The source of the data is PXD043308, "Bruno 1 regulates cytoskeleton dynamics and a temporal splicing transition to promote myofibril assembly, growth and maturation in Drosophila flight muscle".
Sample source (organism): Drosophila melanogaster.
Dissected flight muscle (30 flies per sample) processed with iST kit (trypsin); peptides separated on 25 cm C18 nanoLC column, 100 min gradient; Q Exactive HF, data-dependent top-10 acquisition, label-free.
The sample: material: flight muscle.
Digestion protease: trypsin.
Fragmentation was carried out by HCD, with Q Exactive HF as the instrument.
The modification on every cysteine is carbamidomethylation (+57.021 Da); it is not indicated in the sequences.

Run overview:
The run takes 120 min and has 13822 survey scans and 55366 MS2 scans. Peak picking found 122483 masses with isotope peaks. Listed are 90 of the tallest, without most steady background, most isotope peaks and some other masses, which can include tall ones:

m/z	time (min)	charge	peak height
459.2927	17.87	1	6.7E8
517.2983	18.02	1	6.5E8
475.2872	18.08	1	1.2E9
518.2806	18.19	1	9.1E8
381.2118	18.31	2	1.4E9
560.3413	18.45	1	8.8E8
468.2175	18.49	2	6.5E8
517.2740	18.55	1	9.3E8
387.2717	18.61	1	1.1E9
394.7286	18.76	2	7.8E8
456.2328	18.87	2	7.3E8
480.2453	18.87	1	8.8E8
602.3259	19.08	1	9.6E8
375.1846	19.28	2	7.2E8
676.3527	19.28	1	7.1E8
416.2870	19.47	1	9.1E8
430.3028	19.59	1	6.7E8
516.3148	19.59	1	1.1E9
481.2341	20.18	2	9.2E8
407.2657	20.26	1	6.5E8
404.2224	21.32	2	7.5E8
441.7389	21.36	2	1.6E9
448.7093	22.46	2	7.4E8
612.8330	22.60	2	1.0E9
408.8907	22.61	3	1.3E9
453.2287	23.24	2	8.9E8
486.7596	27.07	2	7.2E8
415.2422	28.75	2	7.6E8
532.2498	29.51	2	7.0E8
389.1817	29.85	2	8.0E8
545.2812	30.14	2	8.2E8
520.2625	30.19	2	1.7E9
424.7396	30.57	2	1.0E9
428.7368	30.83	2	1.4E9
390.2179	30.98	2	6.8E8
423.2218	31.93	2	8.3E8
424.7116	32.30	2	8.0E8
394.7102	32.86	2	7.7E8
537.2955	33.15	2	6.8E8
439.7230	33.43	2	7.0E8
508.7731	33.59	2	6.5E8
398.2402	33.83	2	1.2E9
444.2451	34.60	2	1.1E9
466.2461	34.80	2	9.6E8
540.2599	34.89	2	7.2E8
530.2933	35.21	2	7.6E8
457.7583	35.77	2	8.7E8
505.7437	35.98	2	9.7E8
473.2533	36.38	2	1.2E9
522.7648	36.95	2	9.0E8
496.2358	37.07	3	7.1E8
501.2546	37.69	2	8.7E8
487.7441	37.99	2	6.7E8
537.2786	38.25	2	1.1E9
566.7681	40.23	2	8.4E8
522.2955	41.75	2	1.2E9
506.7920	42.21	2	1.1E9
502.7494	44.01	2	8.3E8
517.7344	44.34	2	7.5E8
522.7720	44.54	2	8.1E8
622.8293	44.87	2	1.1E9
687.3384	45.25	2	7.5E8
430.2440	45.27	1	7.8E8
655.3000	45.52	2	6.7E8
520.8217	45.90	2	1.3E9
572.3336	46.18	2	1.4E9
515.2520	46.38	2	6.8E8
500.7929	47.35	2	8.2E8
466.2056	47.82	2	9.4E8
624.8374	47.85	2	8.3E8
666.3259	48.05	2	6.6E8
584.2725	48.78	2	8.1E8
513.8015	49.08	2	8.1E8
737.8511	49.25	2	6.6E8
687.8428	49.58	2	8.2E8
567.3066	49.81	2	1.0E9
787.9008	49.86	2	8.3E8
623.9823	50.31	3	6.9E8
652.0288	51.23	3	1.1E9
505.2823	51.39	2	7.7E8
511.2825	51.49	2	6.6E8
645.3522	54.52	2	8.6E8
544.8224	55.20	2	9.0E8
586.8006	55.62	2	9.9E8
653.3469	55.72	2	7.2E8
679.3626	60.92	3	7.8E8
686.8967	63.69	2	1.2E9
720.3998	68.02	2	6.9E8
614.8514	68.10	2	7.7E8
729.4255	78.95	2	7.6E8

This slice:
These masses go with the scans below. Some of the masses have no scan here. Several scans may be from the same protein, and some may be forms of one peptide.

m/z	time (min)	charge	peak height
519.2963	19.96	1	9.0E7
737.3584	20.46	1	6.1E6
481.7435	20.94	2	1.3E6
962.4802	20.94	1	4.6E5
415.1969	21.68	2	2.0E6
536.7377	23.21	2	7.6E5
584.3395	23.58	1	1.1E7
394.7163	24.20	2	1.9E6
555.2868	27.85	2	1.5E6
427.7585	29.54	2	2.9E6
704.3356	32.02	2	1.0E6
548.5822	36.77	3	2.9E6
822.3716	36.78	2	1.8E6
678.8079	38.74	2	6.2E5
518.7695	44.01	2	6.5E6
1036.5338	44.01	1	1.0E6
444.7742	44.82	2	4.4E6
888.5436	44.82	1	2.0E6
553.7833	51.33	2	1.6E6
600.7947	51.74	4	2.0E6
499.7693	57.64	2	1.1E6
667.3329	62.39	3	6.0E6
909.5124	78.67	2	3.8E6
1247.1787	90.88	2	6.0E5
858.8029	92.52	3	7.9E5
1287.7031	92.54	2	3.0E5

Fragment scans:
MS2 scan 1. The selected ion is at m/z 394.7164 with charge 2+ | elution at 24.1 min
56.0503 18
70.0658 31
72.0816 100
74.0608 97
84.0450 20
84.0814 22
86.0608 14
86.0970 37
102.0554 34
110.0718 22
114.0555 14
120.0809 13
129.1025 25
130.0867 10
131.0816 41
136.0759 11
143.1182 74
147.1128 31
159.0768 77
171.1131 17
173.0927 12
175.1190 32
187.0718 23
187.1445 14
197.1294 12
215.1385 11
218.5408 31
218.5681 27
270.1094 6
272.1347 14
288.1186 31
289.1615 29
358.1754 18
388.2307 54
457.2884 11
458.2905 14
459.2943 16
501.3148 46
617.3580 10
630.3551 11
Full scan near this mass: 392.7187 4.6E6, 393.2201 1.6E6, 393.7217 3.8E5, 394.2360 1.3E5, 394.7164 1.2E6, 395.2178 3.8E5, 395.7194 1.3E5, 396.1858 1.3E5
Labelled peaks:
| m/z | ion |
|---|---|
| 72.0816 | imm. V |
| 74.0608 | a1 |
| 84.0450 | imm. E-18 |
| 86.0970 | imm. L/I |
| 102.0554 | imm. E |
| 131.0816 | a2 |
| 159.0768 | b2 |
| 175.1190 | y1 |
| 187.0718 | internal GE |
| 270.1094 | b3-18 |
| 272.1347 | y2-17 |
| 288.1186 | b3 |
| 289.1615 | y2 |
| 388.2307 | y3 |
| 501.3148 | y4 |
| 630.3551 | y5 |
Top candidate: TGELVNR
Est. probability: 99%

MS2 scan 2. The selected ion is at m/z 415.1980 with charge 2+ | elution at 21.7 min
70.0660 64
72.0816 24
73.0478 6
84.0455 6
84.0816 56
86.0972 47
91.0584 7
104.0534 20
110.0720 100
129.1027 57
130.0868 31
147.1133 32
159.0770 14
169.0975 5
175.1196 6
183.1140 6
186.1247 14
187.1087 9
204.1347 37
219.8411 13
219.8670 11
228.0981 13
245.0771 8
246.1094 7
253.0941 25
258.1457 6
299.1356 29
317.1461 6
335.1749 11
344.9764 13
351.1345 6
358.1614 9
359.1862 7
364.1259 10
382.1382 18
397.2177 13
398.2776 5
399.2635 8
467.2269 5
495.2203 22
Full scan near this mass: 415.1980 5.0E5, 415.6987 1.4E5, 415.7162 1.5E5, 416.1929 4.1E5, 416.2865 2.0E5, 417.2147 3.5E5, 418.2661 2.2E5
Labelled peaks:
| m/z | ion |
|---|---|
| 84.0455 | imm. E-18 |
| 84.0816 | imm. K-17 |
| 86.0972 | imm. L/I |
| 104.0534 | imm. M |
| 110.0720 | imm. H |
| 129.1027 | y1-18 |
| 130.0868 | y1-17 |
| 147.1133 | y1 |
| 186.1247 | y2-18 |
| 187.1087 | y2-17 |
| 204.1347 | y2 |
| 245.0771 | internal DE |
| 253.0941 | b2 |
| 335.1749 | y3 |
| 358.1614 | internal DEL |
| 364.1259 | b3-18 |
| 382.1382 | b3 |
| 467.2269 | a4 |
| 495.2203 | b4 |
Top candidate: HDELMGK
Est. probability: 99%

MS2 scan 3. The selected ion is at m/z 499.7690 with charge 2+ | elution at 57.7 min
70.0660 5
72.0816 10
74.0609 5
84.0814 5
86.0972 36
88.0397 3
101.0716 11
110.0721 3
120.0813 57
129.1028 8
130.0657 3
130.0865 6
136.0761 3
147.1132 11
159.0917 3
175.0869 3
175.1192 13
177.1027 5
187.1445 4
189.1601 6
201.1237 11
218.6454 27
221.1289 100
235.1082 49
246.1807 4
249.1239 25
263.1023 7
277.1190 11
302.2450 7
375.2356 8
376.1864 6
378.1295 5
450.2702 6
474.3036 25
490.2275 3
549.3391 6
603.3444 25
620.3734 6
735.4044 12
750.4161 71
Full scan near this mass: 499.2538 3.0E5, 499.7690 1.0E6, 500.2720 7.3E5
Labelled peaks:
| m/z | ion |
|---|---|
| 72.0816 | imm. V |
| 74.0609 | a1 |
| 86.0972 | imm. L/I |
| 120.0813 | imm. F |
| 175.1192 | y1 |
| 201.1237 | internal LS |
| 221.1289 | a2 |
| 249.1239 | b2 |
| 277.1190 | internal FE |
| 375.2356 | y3 |
| 376.1864 | internal FEV |
| 474.3036 | y4 |
| 603.3444 | y5 |
| 750.4161 | y6 |
Top candidate: TFFEVLSR
Est. probability: 99%
Probable co-eluting peptide: DFDAVGFVK (2+), giving y1 147.1132, y2 246.1807, b2 263.1023, b3 378.1295, y4 450.2702, y5 549.3391, y6 620.3734, y7 735.4044

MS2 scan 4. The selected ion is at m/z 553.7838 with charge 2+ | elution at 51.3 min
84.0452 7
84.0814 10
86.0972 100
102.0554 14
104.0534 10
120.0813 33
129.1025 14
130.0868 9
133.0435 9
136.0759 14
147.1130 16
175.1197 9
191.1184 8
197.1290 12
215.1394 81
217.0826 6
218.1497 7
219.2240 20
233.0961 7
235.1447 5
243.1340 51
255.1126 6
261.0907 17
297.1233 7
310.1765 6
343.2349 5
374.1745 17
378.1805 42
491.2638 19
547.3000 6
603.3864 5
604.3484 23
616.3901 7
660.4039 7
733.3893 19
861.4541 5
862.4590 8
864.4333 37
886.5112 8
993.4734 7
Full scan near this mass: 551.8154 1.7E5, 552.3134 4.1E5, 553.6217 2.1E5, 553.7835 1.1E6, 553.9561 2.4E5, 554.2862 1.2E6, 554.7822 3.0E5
Labelled peaks:
| m/z | ion |
|---|---|
| 84.0452 | imm. E-18 |
| 84.0814 | imm. K-17 |
| 86.0972 | imm. L/I |
| 102.0554 | imm. E |
| 104.0534 | imm. M |
| 129.1025 | y1-18 |
| 130.0868 | y1-17 |
| 133.0435 | imm. C(cam) |
| 147.1130 | y1 |
| 215.1394 | a2 |
| 218.1497 | y2 |
| 233.0961 | internal EM-28 |
| 243.1340 | b2 |
| 261.0907 | internal EM |
| 374.1745 | b3 |
| 378.1805 | y3 |
| 491.2638 | y4 |
| 604.3484 | y5 |
| 733.3893 | y6 |
| 864.4333 | y7 |
| 993.4734 | y8 |
Top candidate: LEMELICAK
Est. probability: 99%

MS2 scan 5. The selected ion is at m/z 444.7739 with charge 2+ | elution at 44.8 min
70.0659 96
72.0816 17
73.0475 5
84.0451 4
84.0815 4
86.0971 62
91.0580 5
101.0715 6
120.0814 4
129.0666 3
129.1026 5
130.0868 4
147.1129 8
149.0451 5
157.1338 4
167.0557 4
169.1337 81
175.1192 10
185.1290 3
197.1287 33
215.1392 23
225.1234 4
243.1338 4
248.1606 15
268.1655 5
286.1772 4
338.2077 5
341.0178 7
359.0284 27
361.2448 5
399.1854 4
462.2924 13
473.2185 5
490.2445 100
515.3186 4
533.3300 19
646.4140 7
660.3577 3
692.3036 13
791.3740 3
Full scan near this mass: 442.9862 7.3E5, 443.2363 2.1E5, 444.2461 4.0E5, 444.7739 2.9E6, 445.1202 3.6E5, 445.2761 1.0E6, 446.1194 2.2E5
Labelled peaks:
| m/z | ion |
|---|---|
| 84.0451 | imm. E-18 |
| 84.0815 | imm. K-17 |
| 86.0971 | imm. L/I |
| 129.1026 | y1-18 |
| 130.0868 | y1-17 |
| 147.1129 | y1 |
| 215.1392 | a2 |
| 225.1234 | b2-18 |
| 243.1338 | b2 |
| 248.1606 | y2 |
| 268.1655 | internal LAT-18 |
| 286.1772 | internal LAT |
| 338.2077 | b3-18 |
| 361.2448 | y3 |
| 462.2924 | y4 |
| 515.3186 | y5-18 |
| 533.3300 | y5 |
| 646.4140 | y6 |
Top candidate: ELLATITK
Est. probability: 99%

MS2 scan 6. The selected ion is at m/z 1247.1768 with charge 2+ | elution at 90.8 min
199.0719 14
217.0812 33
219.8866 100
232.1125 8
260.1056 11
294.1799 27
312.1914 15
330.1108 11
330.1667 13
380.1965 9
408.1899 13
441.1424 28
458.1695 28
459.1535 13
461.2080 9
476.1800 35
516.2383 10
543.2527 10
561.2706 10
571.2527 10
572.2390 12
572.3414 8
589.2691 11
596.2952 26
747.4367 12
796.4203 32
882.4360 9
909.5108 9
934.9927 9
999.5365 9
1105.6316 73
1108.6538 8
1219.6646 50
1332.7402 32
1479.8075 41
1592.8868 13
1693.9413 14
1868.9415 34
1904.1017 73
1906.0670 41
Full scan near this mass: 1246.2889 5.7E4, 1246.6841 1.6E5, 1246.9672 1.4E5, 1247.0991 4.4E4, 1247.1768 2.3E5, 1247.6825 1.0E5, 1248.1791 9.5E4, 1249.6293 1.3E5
Labelled peaks:
| m/z | ion |
|---|---|
| 199.0719 | internal SE-18 |
| 217.0812 | internal SE |
| 232.1125 | a2 |
| 260.1056 | b2 |
| 294.1799 | internal PLT-18 |
| 312.1914 | internal PLT |
| 330.1108 | b3-17 |
| 330.1667 | internal SEL |
| 458.1695 | b4-18 |
| 459.1535 | b4-17 |
| 461.2080 | internal MSEL |
| 476.1800 | b4 |
| 561.2706 | a5 |
| 571.2527 | b5-18 |
| 572.2390 | b5-17 |
| 572.3414 | internal PLTIF |
| 589.2691 | b5 |
| 596.2952 | y5 |
| 796.4203 | y7 |
| 882.4360 | b8-18 |
| 909.5108 | y8 |
| 1105.6316 | y10 |
| 1219.6646 | y11 |
| 1332.7402 | y12 |
| 1479.8075 | y13 |
| 1592.8868 | y14 |
| 1693.9413 | y15 |
| 1904.1017 | y17 |
Top candidate: QMSELPLTIFINPVLTVTNYAK as its M+1 isotope
Est. probability: 99%

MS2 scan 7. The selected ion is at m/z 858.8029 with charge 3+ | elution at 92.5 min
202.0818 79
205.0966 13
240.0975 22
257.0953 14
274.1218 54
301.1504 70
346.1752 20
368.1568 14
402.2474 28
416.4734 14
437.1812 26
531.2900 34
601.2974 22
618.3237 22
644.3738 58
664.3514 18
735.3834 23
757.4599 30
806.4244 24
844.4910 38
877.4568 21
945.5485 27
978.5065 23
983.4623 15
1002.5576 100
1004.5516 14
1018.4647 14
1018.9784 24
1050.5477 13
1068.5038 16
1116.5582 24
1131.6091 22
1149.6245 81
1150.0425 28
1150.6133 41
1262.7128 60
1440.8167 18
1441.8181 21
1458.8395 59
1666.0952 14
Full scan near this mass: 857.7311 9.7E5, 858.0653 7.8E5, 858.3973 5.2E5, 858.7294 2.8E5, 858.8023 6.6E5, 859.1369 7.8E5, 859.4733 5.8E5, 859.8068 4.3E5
Labelled peaks:
| m/z | ion |
|---|---|
| 202.0818 | b2 |
| 205.0966 | internal GF |
| 301.1504 | b3 |
| 402.2474 | y3 |
| 531.2900 | y4 |
| 601.2974 | b6-17 |
| 618.3237 | b6 |
| 644.3738 | y5 |
| 757.4599 | y6 |
| 844.4910 | y7 |
| 945.5485 | y8 |
| 1002.5576 | y9 |
| 1116.5582 | b10 |
| 1131.6091 | y10-18 |
| 1149.6245 | y10 |
| 1262.7128 | y11 |
| 1440.8167 | y13-18 |
| 1441.8181 | y13-17 |
| 1458.8395 | y13 |
Top candidate: SNVLGFIEQQPVLFGTSILENIR
Est. probability: 99%

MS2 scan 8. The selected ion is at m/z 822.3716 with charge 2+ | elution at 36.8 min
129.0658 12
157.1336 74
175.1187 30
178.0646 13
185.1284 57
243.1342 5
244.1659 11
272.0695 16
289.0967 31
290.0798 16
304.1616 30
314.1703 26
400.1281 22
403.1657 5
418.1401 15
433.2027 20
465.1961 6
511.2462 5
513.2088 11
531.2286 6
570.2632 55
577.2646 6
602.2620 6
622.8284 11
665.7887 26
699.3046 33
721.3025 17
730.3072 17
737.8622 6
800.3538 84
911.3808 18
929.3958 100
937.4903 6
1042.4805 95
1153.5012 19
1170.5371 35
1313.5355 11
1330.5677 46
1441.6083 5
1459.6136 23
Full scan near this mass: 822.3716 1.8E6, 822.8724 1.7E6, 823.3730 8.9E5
Labelled peaks:
| m/z | ion |
|---|---|
| 157.1336 | a2 |
| 175.1187 | y1 |
| 185.1284 | b2 |
| 243.1342 | internal LE |
| 272.0695 | internal EC-18 |
| 289.0967 | internal CQ |
| 290.0798 | internal EC |
| 304.1616 | y2 |
| 314.1703 | b3 |
| 400.1281 | internal ECQ-18 |
| 403.1657 | internal LEC |
| 418.1401 | internal ECQ |
| 433.2027 | y3 |
| 570.2632 | y4 |
| 577.2646 | y9-17(2+) |
| 602.2620 | b5 |
| 665.7887 | y10(2+) |
| 699.3046 | y5 |
| 721.3025 | y11-18(2+) |
| 730.3072 | y11(2+) |
| 800.3538 | y6 |
| 911.3808 | y7-18 |
| 929.3958 | y7 |
| 1042.4805 | y8 |
| 1153.5012 | y9-17 |
| 1170.5371 | y9 |
| 1313.5355 | y10-17 |
| 1330.5677 | y10 |
| 1441.6083 | y11-18 |
| 1459.6136 | y11 |
Top candidate: ALECQLETEHEER
Est. probability: 99%

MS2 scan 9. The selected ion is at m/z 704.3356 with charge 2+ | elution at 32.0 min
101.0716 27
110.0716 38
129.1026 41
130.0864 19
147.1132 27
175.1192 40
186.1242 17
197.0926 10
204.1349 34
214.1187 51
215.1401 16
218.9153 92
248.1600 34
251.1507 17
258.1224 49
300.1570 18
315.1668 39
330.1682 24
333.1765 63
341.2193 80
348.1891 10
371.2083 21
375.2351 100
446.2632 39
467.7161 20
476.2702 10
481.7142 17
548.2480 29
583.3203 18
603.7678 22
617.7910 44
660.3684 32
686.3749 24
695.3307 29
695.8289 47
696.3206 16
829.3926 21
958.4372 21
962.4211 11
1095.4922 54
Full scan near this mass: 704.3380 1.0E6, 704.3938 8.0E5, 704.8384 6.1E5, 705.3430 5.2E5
Labelled peaks:
| m/z | ion |
|---|---|
| 101.0716 | imm. Q |
| 110.0716 | imm. H |
| 129.1026 | y1-18 |
| 130.0864 | y1-17 |
| 147.1132 | y1 |
| 186.1242 | y2-18 |
| 204.1349 | y2 |
| 251.1507 | internal HL |
| 300.1570 | internal LEG |
| 315.1668 | y3-18 |
| 333.1765 | y3 |
| 446.2632 | y4 |
| 481.7142 | b8(2+) |
| 548.2480 | y9(2+) |
| 583.3203 | y5 |
| 603.7678 | y10-17(2+) |
| 695.3307 | precursor-18(2+) |
| 695.8289 | precursor-17(2+) |
| 829.3926 | y7 |
| 958.4372 | y8 |
| 962.4211 | b8 |
| 1095.4922 | y9 |
Top candidate: IAQHEMDHLEGK
Est. probability: 99%

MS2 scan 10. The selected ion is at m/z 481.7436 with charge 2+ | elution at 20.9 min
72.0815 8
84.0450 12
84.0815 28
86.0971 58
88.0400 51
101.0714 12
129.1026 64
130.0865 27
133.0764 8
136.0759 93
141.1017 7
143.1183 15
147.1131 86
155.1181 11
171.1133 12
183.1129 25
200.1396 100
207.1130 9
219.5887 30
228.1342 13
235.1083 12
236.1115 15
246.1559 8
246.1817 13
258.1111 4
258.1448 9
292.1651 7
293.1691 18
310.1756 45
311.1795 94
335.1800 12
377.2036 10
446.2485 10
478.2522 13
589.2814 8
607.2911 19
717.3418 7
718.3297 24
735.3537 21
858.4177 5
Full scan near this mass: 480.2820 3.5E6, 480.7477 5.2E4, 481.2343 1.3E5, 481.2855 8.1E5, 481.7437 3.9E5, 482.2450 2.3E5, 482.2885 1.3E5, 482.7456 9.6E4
Labelled peaks:
| m/z | ion |
|---|---|
| 84.0450 | imm. E-18 |
| 84.0815 | imm. K-17 |
| 86.0971 | imm. L/I |
| 101.0714 | imm. Q |
| 129.1026 | y1-18 |
| 130.0865 | y1-17 |
| 147.1131 | y1 |
| 200.1396 | a2 |
| 228.1342 | b2 |
| 258.1448 | y2-18 |
| 377.2036 | y3 |
| 478.2522 | y4 |
| 589.2814 | y5-18 |
| 607.2911 | y5 |
| 717.3418 | y6-18 |
| 718.3297 | y6-17 |
| 735.3537 | y6 |
Top candidate: NLQETTEK
Est. probability: 99%

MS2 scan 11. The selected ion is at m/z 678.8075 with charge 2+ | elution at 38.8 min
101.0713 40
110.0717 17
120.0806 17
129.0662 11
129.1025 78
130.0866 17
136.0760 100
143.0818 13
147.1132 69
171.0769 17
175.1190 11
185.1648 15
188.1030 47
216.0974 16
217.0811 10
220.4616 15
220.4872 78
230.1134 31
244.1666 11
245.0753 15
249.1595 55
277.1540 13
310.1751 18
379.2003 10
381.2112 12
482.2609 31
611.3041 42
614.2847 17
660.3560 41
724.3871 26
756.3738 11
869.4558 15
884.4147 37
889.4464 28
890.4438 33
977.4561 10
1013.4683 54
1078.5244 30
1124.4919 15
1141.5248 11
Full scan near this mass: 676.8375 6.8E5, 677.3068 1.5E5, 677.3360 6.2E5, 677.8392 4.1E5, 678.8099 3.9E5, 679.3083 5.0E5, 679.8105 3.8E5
Labelled peaks:
| m/z | ion |
|---|---|
| 101.0713 | imm. Q |
| 129.1025 | y1-18 |
| 130.0866 | y1-17 |
| 136.0760 | imm. Y |
| 147.1132 | y1 |
| 188.1030 | a2 |
| 216.0974 | b2 |
| 230.1134 | internal TQ |
| 310.1751 | y2 |
| 381.2112 | y3 |
| 482.2609 | y4 |
| 611.3041 | y5 |
| 724.3871 | y6 |
| 884.4147 | y7 |
| 1013.4683 | y8 |
| 1124.4919 | y9-17 |
| 1141.5248 | y9 |
Top candidate: NTQECIETAYK
Est. probability: 99%

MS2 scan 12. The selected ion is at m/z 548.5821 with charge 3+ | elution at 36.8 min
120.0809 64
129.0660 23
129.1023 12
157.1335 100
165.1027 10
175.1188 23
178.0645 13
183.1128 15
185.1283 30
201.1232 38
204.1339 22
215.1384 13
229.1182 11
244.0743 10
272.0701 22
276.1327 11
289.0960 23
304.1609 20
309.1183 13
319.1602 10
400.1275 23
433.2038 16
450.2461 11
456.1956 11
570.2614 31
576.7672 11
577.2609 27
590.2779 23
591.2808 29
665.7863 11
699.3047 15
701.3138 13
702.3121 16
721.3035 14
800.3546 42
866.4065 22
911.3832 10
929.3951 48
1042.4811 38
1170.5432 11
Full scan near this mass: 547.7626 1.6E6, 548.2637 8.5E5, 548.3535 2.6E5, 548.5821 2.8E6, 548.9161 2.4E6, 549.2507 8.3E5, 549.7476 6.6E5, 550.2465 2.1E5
Same neutral mass as scan 8, in a different charge state and at about the same time. The peaks in common include scan 8's y3, y4, y5, y6, y7, y8, y9 and y10(2+).
Labelled peaks:
| m/z | ion |
|---|---|
| 157.1335 | a2 |
| 175.1188 | y1 |
| 185.1283 | b2 |
| 289.0960 | internal CQ |
| 304.1609 | y2 |
| 433.2038 | y3 |
| 456.1956 | b4-18 |
| 570.2614 | y4 |
| 576.7672 | y9-18(2+) |
| 577.2609 | y9-17(2+) |
| 665.7863 | y10(2+) |
| 699.3047 | y5 |
| 721.3035 | y11-18(2+) |
| 800.3546 | y6 |
| 911.3832 | y7-18 |
| 929.3951 | y7 |
| 1042.4811 | y8 |
| 1170.5432 | y9 |
Top candidate: ALECQLETEHEER
Est. probability: 99%

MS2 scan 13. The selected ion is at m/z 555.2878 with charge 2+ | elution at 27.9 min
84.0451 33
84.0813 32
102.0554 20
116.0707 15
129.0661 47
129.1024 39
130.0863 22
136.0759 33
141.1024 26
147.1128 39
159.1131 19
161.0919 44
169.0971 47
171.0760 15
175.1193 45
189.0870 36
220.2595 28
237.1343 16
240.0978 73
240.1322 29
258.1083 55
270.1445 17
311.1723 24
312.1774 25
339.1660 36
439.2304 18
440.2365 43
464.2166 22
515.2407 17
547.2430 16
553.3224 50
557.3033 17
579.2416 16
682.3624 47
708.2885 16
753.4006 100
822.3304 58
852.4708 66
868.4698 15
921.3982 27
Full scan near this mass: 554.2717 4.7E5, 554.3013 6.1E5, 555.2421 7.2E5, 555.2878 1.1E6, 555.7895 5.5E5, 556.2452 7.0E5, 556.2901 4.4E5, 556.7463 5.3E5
Labelled peaks:
| m/z | ion |
|---|---|
| 84.0451 | imm. E-18 |
| 102.0554 | a1 |
| 175.1193 | y1 |
| 240.0978 | b2-18 |
| 258.1083 | b2 |
| 312.1774 | y2 |
| 339.1660 | b3-18 |
| 440.2365 | y3 |
| 553.3224 | y4 |
| 682.3624 | y5 |
| 753.4006 | y6 |
| 852.4708 | y7 |
Top candidate: EQVAELQHR
Est. probability: 99%
Probable co-eluting peptide: TSVNEDGMEK (2+), giving y1 147.1128, b2 189.0870, y4 464.2166, y5 579.2416, y6 708.2885, y7 822.3304, y8 921.3982

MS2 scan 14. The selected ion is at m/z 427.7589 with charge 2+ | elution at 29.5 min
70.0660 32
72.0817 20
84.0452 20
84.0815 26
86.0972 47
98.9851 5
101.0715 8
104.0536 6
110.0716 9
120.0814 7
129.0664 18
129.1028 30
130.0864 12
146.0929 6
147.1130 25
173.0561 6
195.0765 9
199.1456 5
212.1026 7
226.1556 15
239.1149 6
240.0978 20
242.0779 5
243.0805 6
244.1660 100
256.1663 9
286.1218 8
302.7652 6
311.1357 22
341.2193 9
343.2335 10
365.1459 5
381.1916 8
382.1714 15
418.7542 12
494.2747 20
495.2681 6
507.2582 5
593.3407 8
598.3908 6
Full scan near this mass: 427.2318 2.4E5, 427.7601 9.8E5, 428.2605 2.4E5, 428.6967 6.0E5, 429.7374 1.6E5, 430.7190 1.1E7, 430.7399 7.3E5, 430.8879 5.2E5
Labelled peaks:
| m/z | ion |
|---|---|
| 70.0660 | imm. P |
| 72.0817 | imm. V |
| 84.0452 | imm. Q-17 |
| 84.0815 | imm. K-17 |
| 86.0972 | imm. L/I |
| 101.0715 | a1 |
| 129.1028 | y1-18 |
| 130.0864 | y1-17 |
| 147.1130 | y1 |
| 226.1556 | y2-18 |
| 239.1149 | b2-18 |
| 240.0978 | b2-17 |
| 244.1660 | y2 |
| 256.1663 | internal AAL |
| 311.1357 | b3-17 |
| 343.2335 | y3 |
| 381.1916 | b4-18 |
| 382.1714 | b4-17 |
| 418.7542 | precursor-18(2+) |
| 494.2747 | b5-18 |
| 593.3407 | b6-18 |
| 598.3908 | y6 |
Top candidate: QQAALVPK
Est. probability: 99%

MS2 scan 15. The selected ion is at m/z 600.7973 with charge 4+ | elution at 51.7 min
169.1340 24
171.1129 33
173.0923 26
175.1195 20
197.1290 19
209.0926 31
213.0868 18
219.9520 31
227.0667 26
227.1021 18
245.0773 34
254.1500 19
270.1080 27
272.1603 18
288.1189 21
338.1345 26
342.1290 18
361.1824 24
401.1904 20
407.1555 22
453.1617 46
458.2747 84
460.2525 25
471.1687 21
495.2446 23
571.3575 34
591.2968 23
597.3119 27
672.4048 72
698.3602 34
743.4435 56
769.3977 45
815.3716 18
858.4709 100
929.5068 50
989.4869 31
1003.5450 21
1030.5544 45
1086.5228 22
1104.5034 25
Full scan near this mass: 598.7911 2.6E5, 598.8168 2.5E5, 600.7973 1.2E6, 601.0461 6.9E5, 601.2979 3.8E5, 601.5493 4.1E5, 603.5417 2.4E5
Labelled peaks:
| m/z | ion |
|---|---|
| 175.1195 | y1 |
| 254.1500 | internal VTA-18 |
| 270.1080 | internal PDG |
| 272.1603 | internal VTA |
| 361.1824 | y3 |
| 401.1904 | y11(3+) |
| 407.1555 | internal DGYA |
| 460.2525 | y4 |
| 495.2446 | y9(2+) |
| 591.2968 | b11-18(2+) |
| 597.3119 | y5 |
| 698.3602 | y6 |
| 769.3977 | y7 |
| 815.3716 | b7 |
| 989.4869 | y9 |
| 1086.5228 | b10 |
| 1104.5034 | y10 |
Top candidate: LSQSHDFVTALPDGYATHVGER
Est. probability: 99%

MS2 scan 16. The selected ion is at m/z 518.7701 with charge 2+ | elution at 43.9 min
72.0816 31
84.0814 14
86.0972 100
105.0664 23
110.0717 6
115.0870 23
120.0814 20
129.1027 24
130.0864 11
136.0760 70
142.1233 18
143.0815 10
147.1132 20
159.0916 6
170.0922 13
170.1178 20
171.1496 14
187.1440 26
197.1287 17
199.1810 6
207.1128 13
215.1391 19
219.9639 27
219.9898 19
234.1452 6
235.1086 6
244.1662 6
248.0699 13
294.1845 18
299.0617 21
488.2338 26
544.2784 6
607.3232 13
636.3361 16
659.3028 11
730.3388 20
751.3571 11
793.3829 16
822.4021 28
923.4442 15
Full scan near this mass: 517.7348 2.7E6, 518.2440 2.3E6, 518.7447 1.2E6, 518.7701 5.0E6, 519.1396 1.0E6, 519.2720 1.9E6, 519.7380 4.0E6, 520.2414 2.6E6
Labelled peaks:
| m/z | ion |
|---|---|
| 72.0816 | imm. V |
| 84.0814 | imm. K-17 |
| 86.0972 | imm. L/I |
| 120.0814 | imm. F |
| 129.1027 | y1-18 |
| 130.0864 | y1-17 |
| 147.1132 | y1 |
| 187.1440 | a2 |
| 197.1287 | b2-18 |
| 215.1391 | b2 |
| 294.1845 | y2 |
| 636.3361 | y5 |
| 751.3571 | y6 |
| 822.4021 | y7 |
| 923.4442 | y8 |
Top candidate: LTADVQDFK
Est. probability: 99%

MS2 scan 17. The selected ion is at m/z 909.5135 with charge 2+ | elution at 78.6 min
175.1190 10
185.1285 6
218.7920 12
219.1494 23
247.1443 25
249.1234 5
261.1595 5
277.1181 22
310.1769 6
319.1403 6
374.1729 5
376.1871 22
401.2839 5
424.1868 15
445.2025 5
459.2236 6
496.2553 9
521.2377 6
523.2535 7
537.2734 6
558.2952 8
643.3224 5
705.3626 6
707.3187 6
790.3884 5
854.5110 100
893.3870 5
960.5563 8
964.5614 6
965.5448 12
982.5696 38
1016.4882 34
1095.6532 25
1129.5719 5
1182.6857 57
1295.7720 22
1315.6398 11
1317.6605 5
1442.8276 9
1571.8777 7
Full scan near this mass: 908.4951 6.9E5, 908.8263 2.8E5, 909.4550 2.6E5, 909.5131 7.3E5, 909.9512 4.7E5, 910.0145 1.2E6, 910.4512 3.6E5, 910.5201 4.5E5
Labelled peaks:
| m/z | ion |
|---|---|
| 175.1190 | y1 |
| 219.1494 | a2 |
| 247.1443 | b2 |
| 249.1234 | internal FE-28 |
| 261.1595 | internal FL |
| 277.1181 | internal FE |
| 376.1871 | b3 |
| 401.2839 | y3 |
| 424.1868 | internal FEF |
| 523.2535 | b4 |
| 537.2734 | internal FEFL |
| 705.3626 | b6-18 |
| 854.5110 | y7 |
| 964.5614 | y8-18 |
| 965.5448 | y8-17 |
| 982.5696 | y8 |
| 1095.6532 | y9 |
| 1182.6857 | y10 |
| 1295.7720 | y11 |
| 1442.8276 | y12 |
| 1571.8777 | y13 |
Top candidate: VFEFLSLQPQVELLR
Est. probability: 99%
Probable co-eluting peptide: LANGFGEIPEFFWYK (2+), giving b2 185.1285, y2 310.1769, y3 496.2553, y4 643.3224, y5 790.3884, y7 1016.4882, y8 1129.5719, y10 1315.6398

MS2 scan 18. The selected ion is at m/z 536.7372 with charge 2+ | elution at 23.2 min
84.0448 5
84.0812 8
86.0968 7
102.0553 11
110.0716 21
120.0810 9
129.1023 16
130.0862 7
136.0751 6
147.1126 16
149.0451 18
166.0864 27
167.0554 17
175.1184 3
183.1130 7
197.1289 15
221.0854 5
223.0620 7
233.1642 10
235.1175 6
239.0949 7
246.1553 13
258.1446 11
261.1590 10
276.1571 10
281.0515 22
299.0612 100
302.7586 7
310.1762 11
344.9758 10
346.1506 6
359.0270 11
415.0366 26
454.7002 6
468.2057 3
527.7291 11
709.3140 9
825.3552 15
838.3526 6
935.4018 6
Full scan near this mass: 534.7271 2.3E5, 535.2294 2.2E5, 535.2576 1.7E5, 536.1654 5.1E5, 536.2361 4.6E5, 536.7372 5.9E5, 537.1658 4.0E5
Labelled peaks:
| m/z | ion |
|---|---|
| 84.0448 | imm. E-18 |
| 102.0553 | imm. E |
| 110.0716 | imm. H |
| 175.1184 | y1 |
| 235.1175 | b2 |
| 346.1506 | b3-18 |
| 468.2057 | y8(2+) |
| 527.7291 | precursor-18(2+) |
| 709.3140 | y6 |
| 838.3526 | y7 |
| 935.4018 | y8 |
Top candidate: HPEGCMSVR
Est. probability: 75%

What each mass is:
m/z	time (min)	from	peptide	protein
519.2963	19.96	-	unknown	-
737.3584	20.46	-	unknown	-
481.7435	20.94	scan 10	NLQETTEK	Mhcl
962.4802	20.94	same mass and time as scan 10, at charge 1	NLQETTEK	Mhcl
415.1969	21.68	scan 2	HDELMGK	Mitochondrial potassium channel ATP-binding subunit (Q9VYL5)
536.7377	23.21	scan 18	HPEGCMSVR (uncertain)	Peptide deformylase (Q9VGY2), if the peptide is right
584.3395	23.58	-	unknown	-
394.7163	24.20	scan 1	TGELVNR	Mitochondrial potassium channel ATP-binding subunit (Q9VYL5)
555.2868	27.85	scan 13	EQVAELQHR	Mhcl
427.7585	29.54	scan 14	QQAALVPK	Peptide deformylase (Q9VGY2)
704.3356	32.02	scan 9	IAQHEMDHLEGK	Peptide deformylase (Q9VGY2)
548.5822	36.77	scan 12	ALECQLETEHEER	Mhcl
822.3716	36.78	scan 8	ALECQLETEHEER	Mhcl
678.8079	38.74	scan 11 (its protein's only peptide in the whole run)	NTQECIETAYK	glycerol kinase (Q7JY99) (rests on one peptide)
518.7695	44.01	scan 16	LTADVQDFK	Mitochondrial potassium channel ATP-binding subunit (Q9VYL5)
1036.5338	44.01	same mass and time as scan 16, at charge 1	LTADVQDFK	Mitochondrial potassium channel ATP-binding subunit (Q9VYL5)
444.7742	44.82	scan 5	ELLATITK	Coq7
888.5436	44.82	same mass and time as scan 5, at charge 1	ELLATITK	Coq7
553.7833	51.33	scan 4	LEMELICAK	Mhcl
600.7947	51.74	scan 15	LSQSHDFVTALPDGYATHVGER	Mitochondrial potassium channel ATP-binding subunit (Q9VYL5)
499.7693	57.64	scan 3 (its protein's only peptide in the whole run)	TFFEVLSR	Alr (rests on one peptide)
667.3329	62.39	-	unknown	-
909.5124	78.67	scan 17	VFEFLSLQPQVELLR	Mitochondrial potassium channel ATP-binding subunit (Q9VYL5)
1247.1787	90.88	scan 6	QMSELPLTIFINPVLTVTNYAK as its M+1 isotope	Peptide deformylase (Q9VGY2)
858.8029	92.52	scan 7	SNVLGFIEQQPVLFGTSILENIR	Mitochondrial potassium channel ATP-binding subunit (Q9VYL5)
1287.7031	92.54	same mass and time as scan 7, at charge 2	SNVLGFIEQQPVLFGTSILENIR	Mitochondrial potassium channel ATP-binding subunit (Q9VYL5)

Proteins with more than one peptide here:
- Scans 1, 2, 7, 15, 16 and 17: 6 peptides of Mitochondrial potassium channel ATP-binding subunit (Dmel\CG1824, Q9VYL5). These scans cover residues 238-253, 435-449, 538-560, 577-598 and 683-689 of its 761 residues.
- Scans 4, 8, 10, 12 and 13: 4 peptides of Myosin heavy chain-like, isoform G (Mhcl, Q0KI67). These scans cover residues 1467-1483, 1744-1756 and 1932-1940 of its 2160 residues.
- Scans 6, 9 and 14: 3 peptides of Peptide deformylase (CG6482, Q9VGY2). These scans cover residues 61-68, 128-149 and 195-206 of its 238 residues. Scan 18 may belong here too.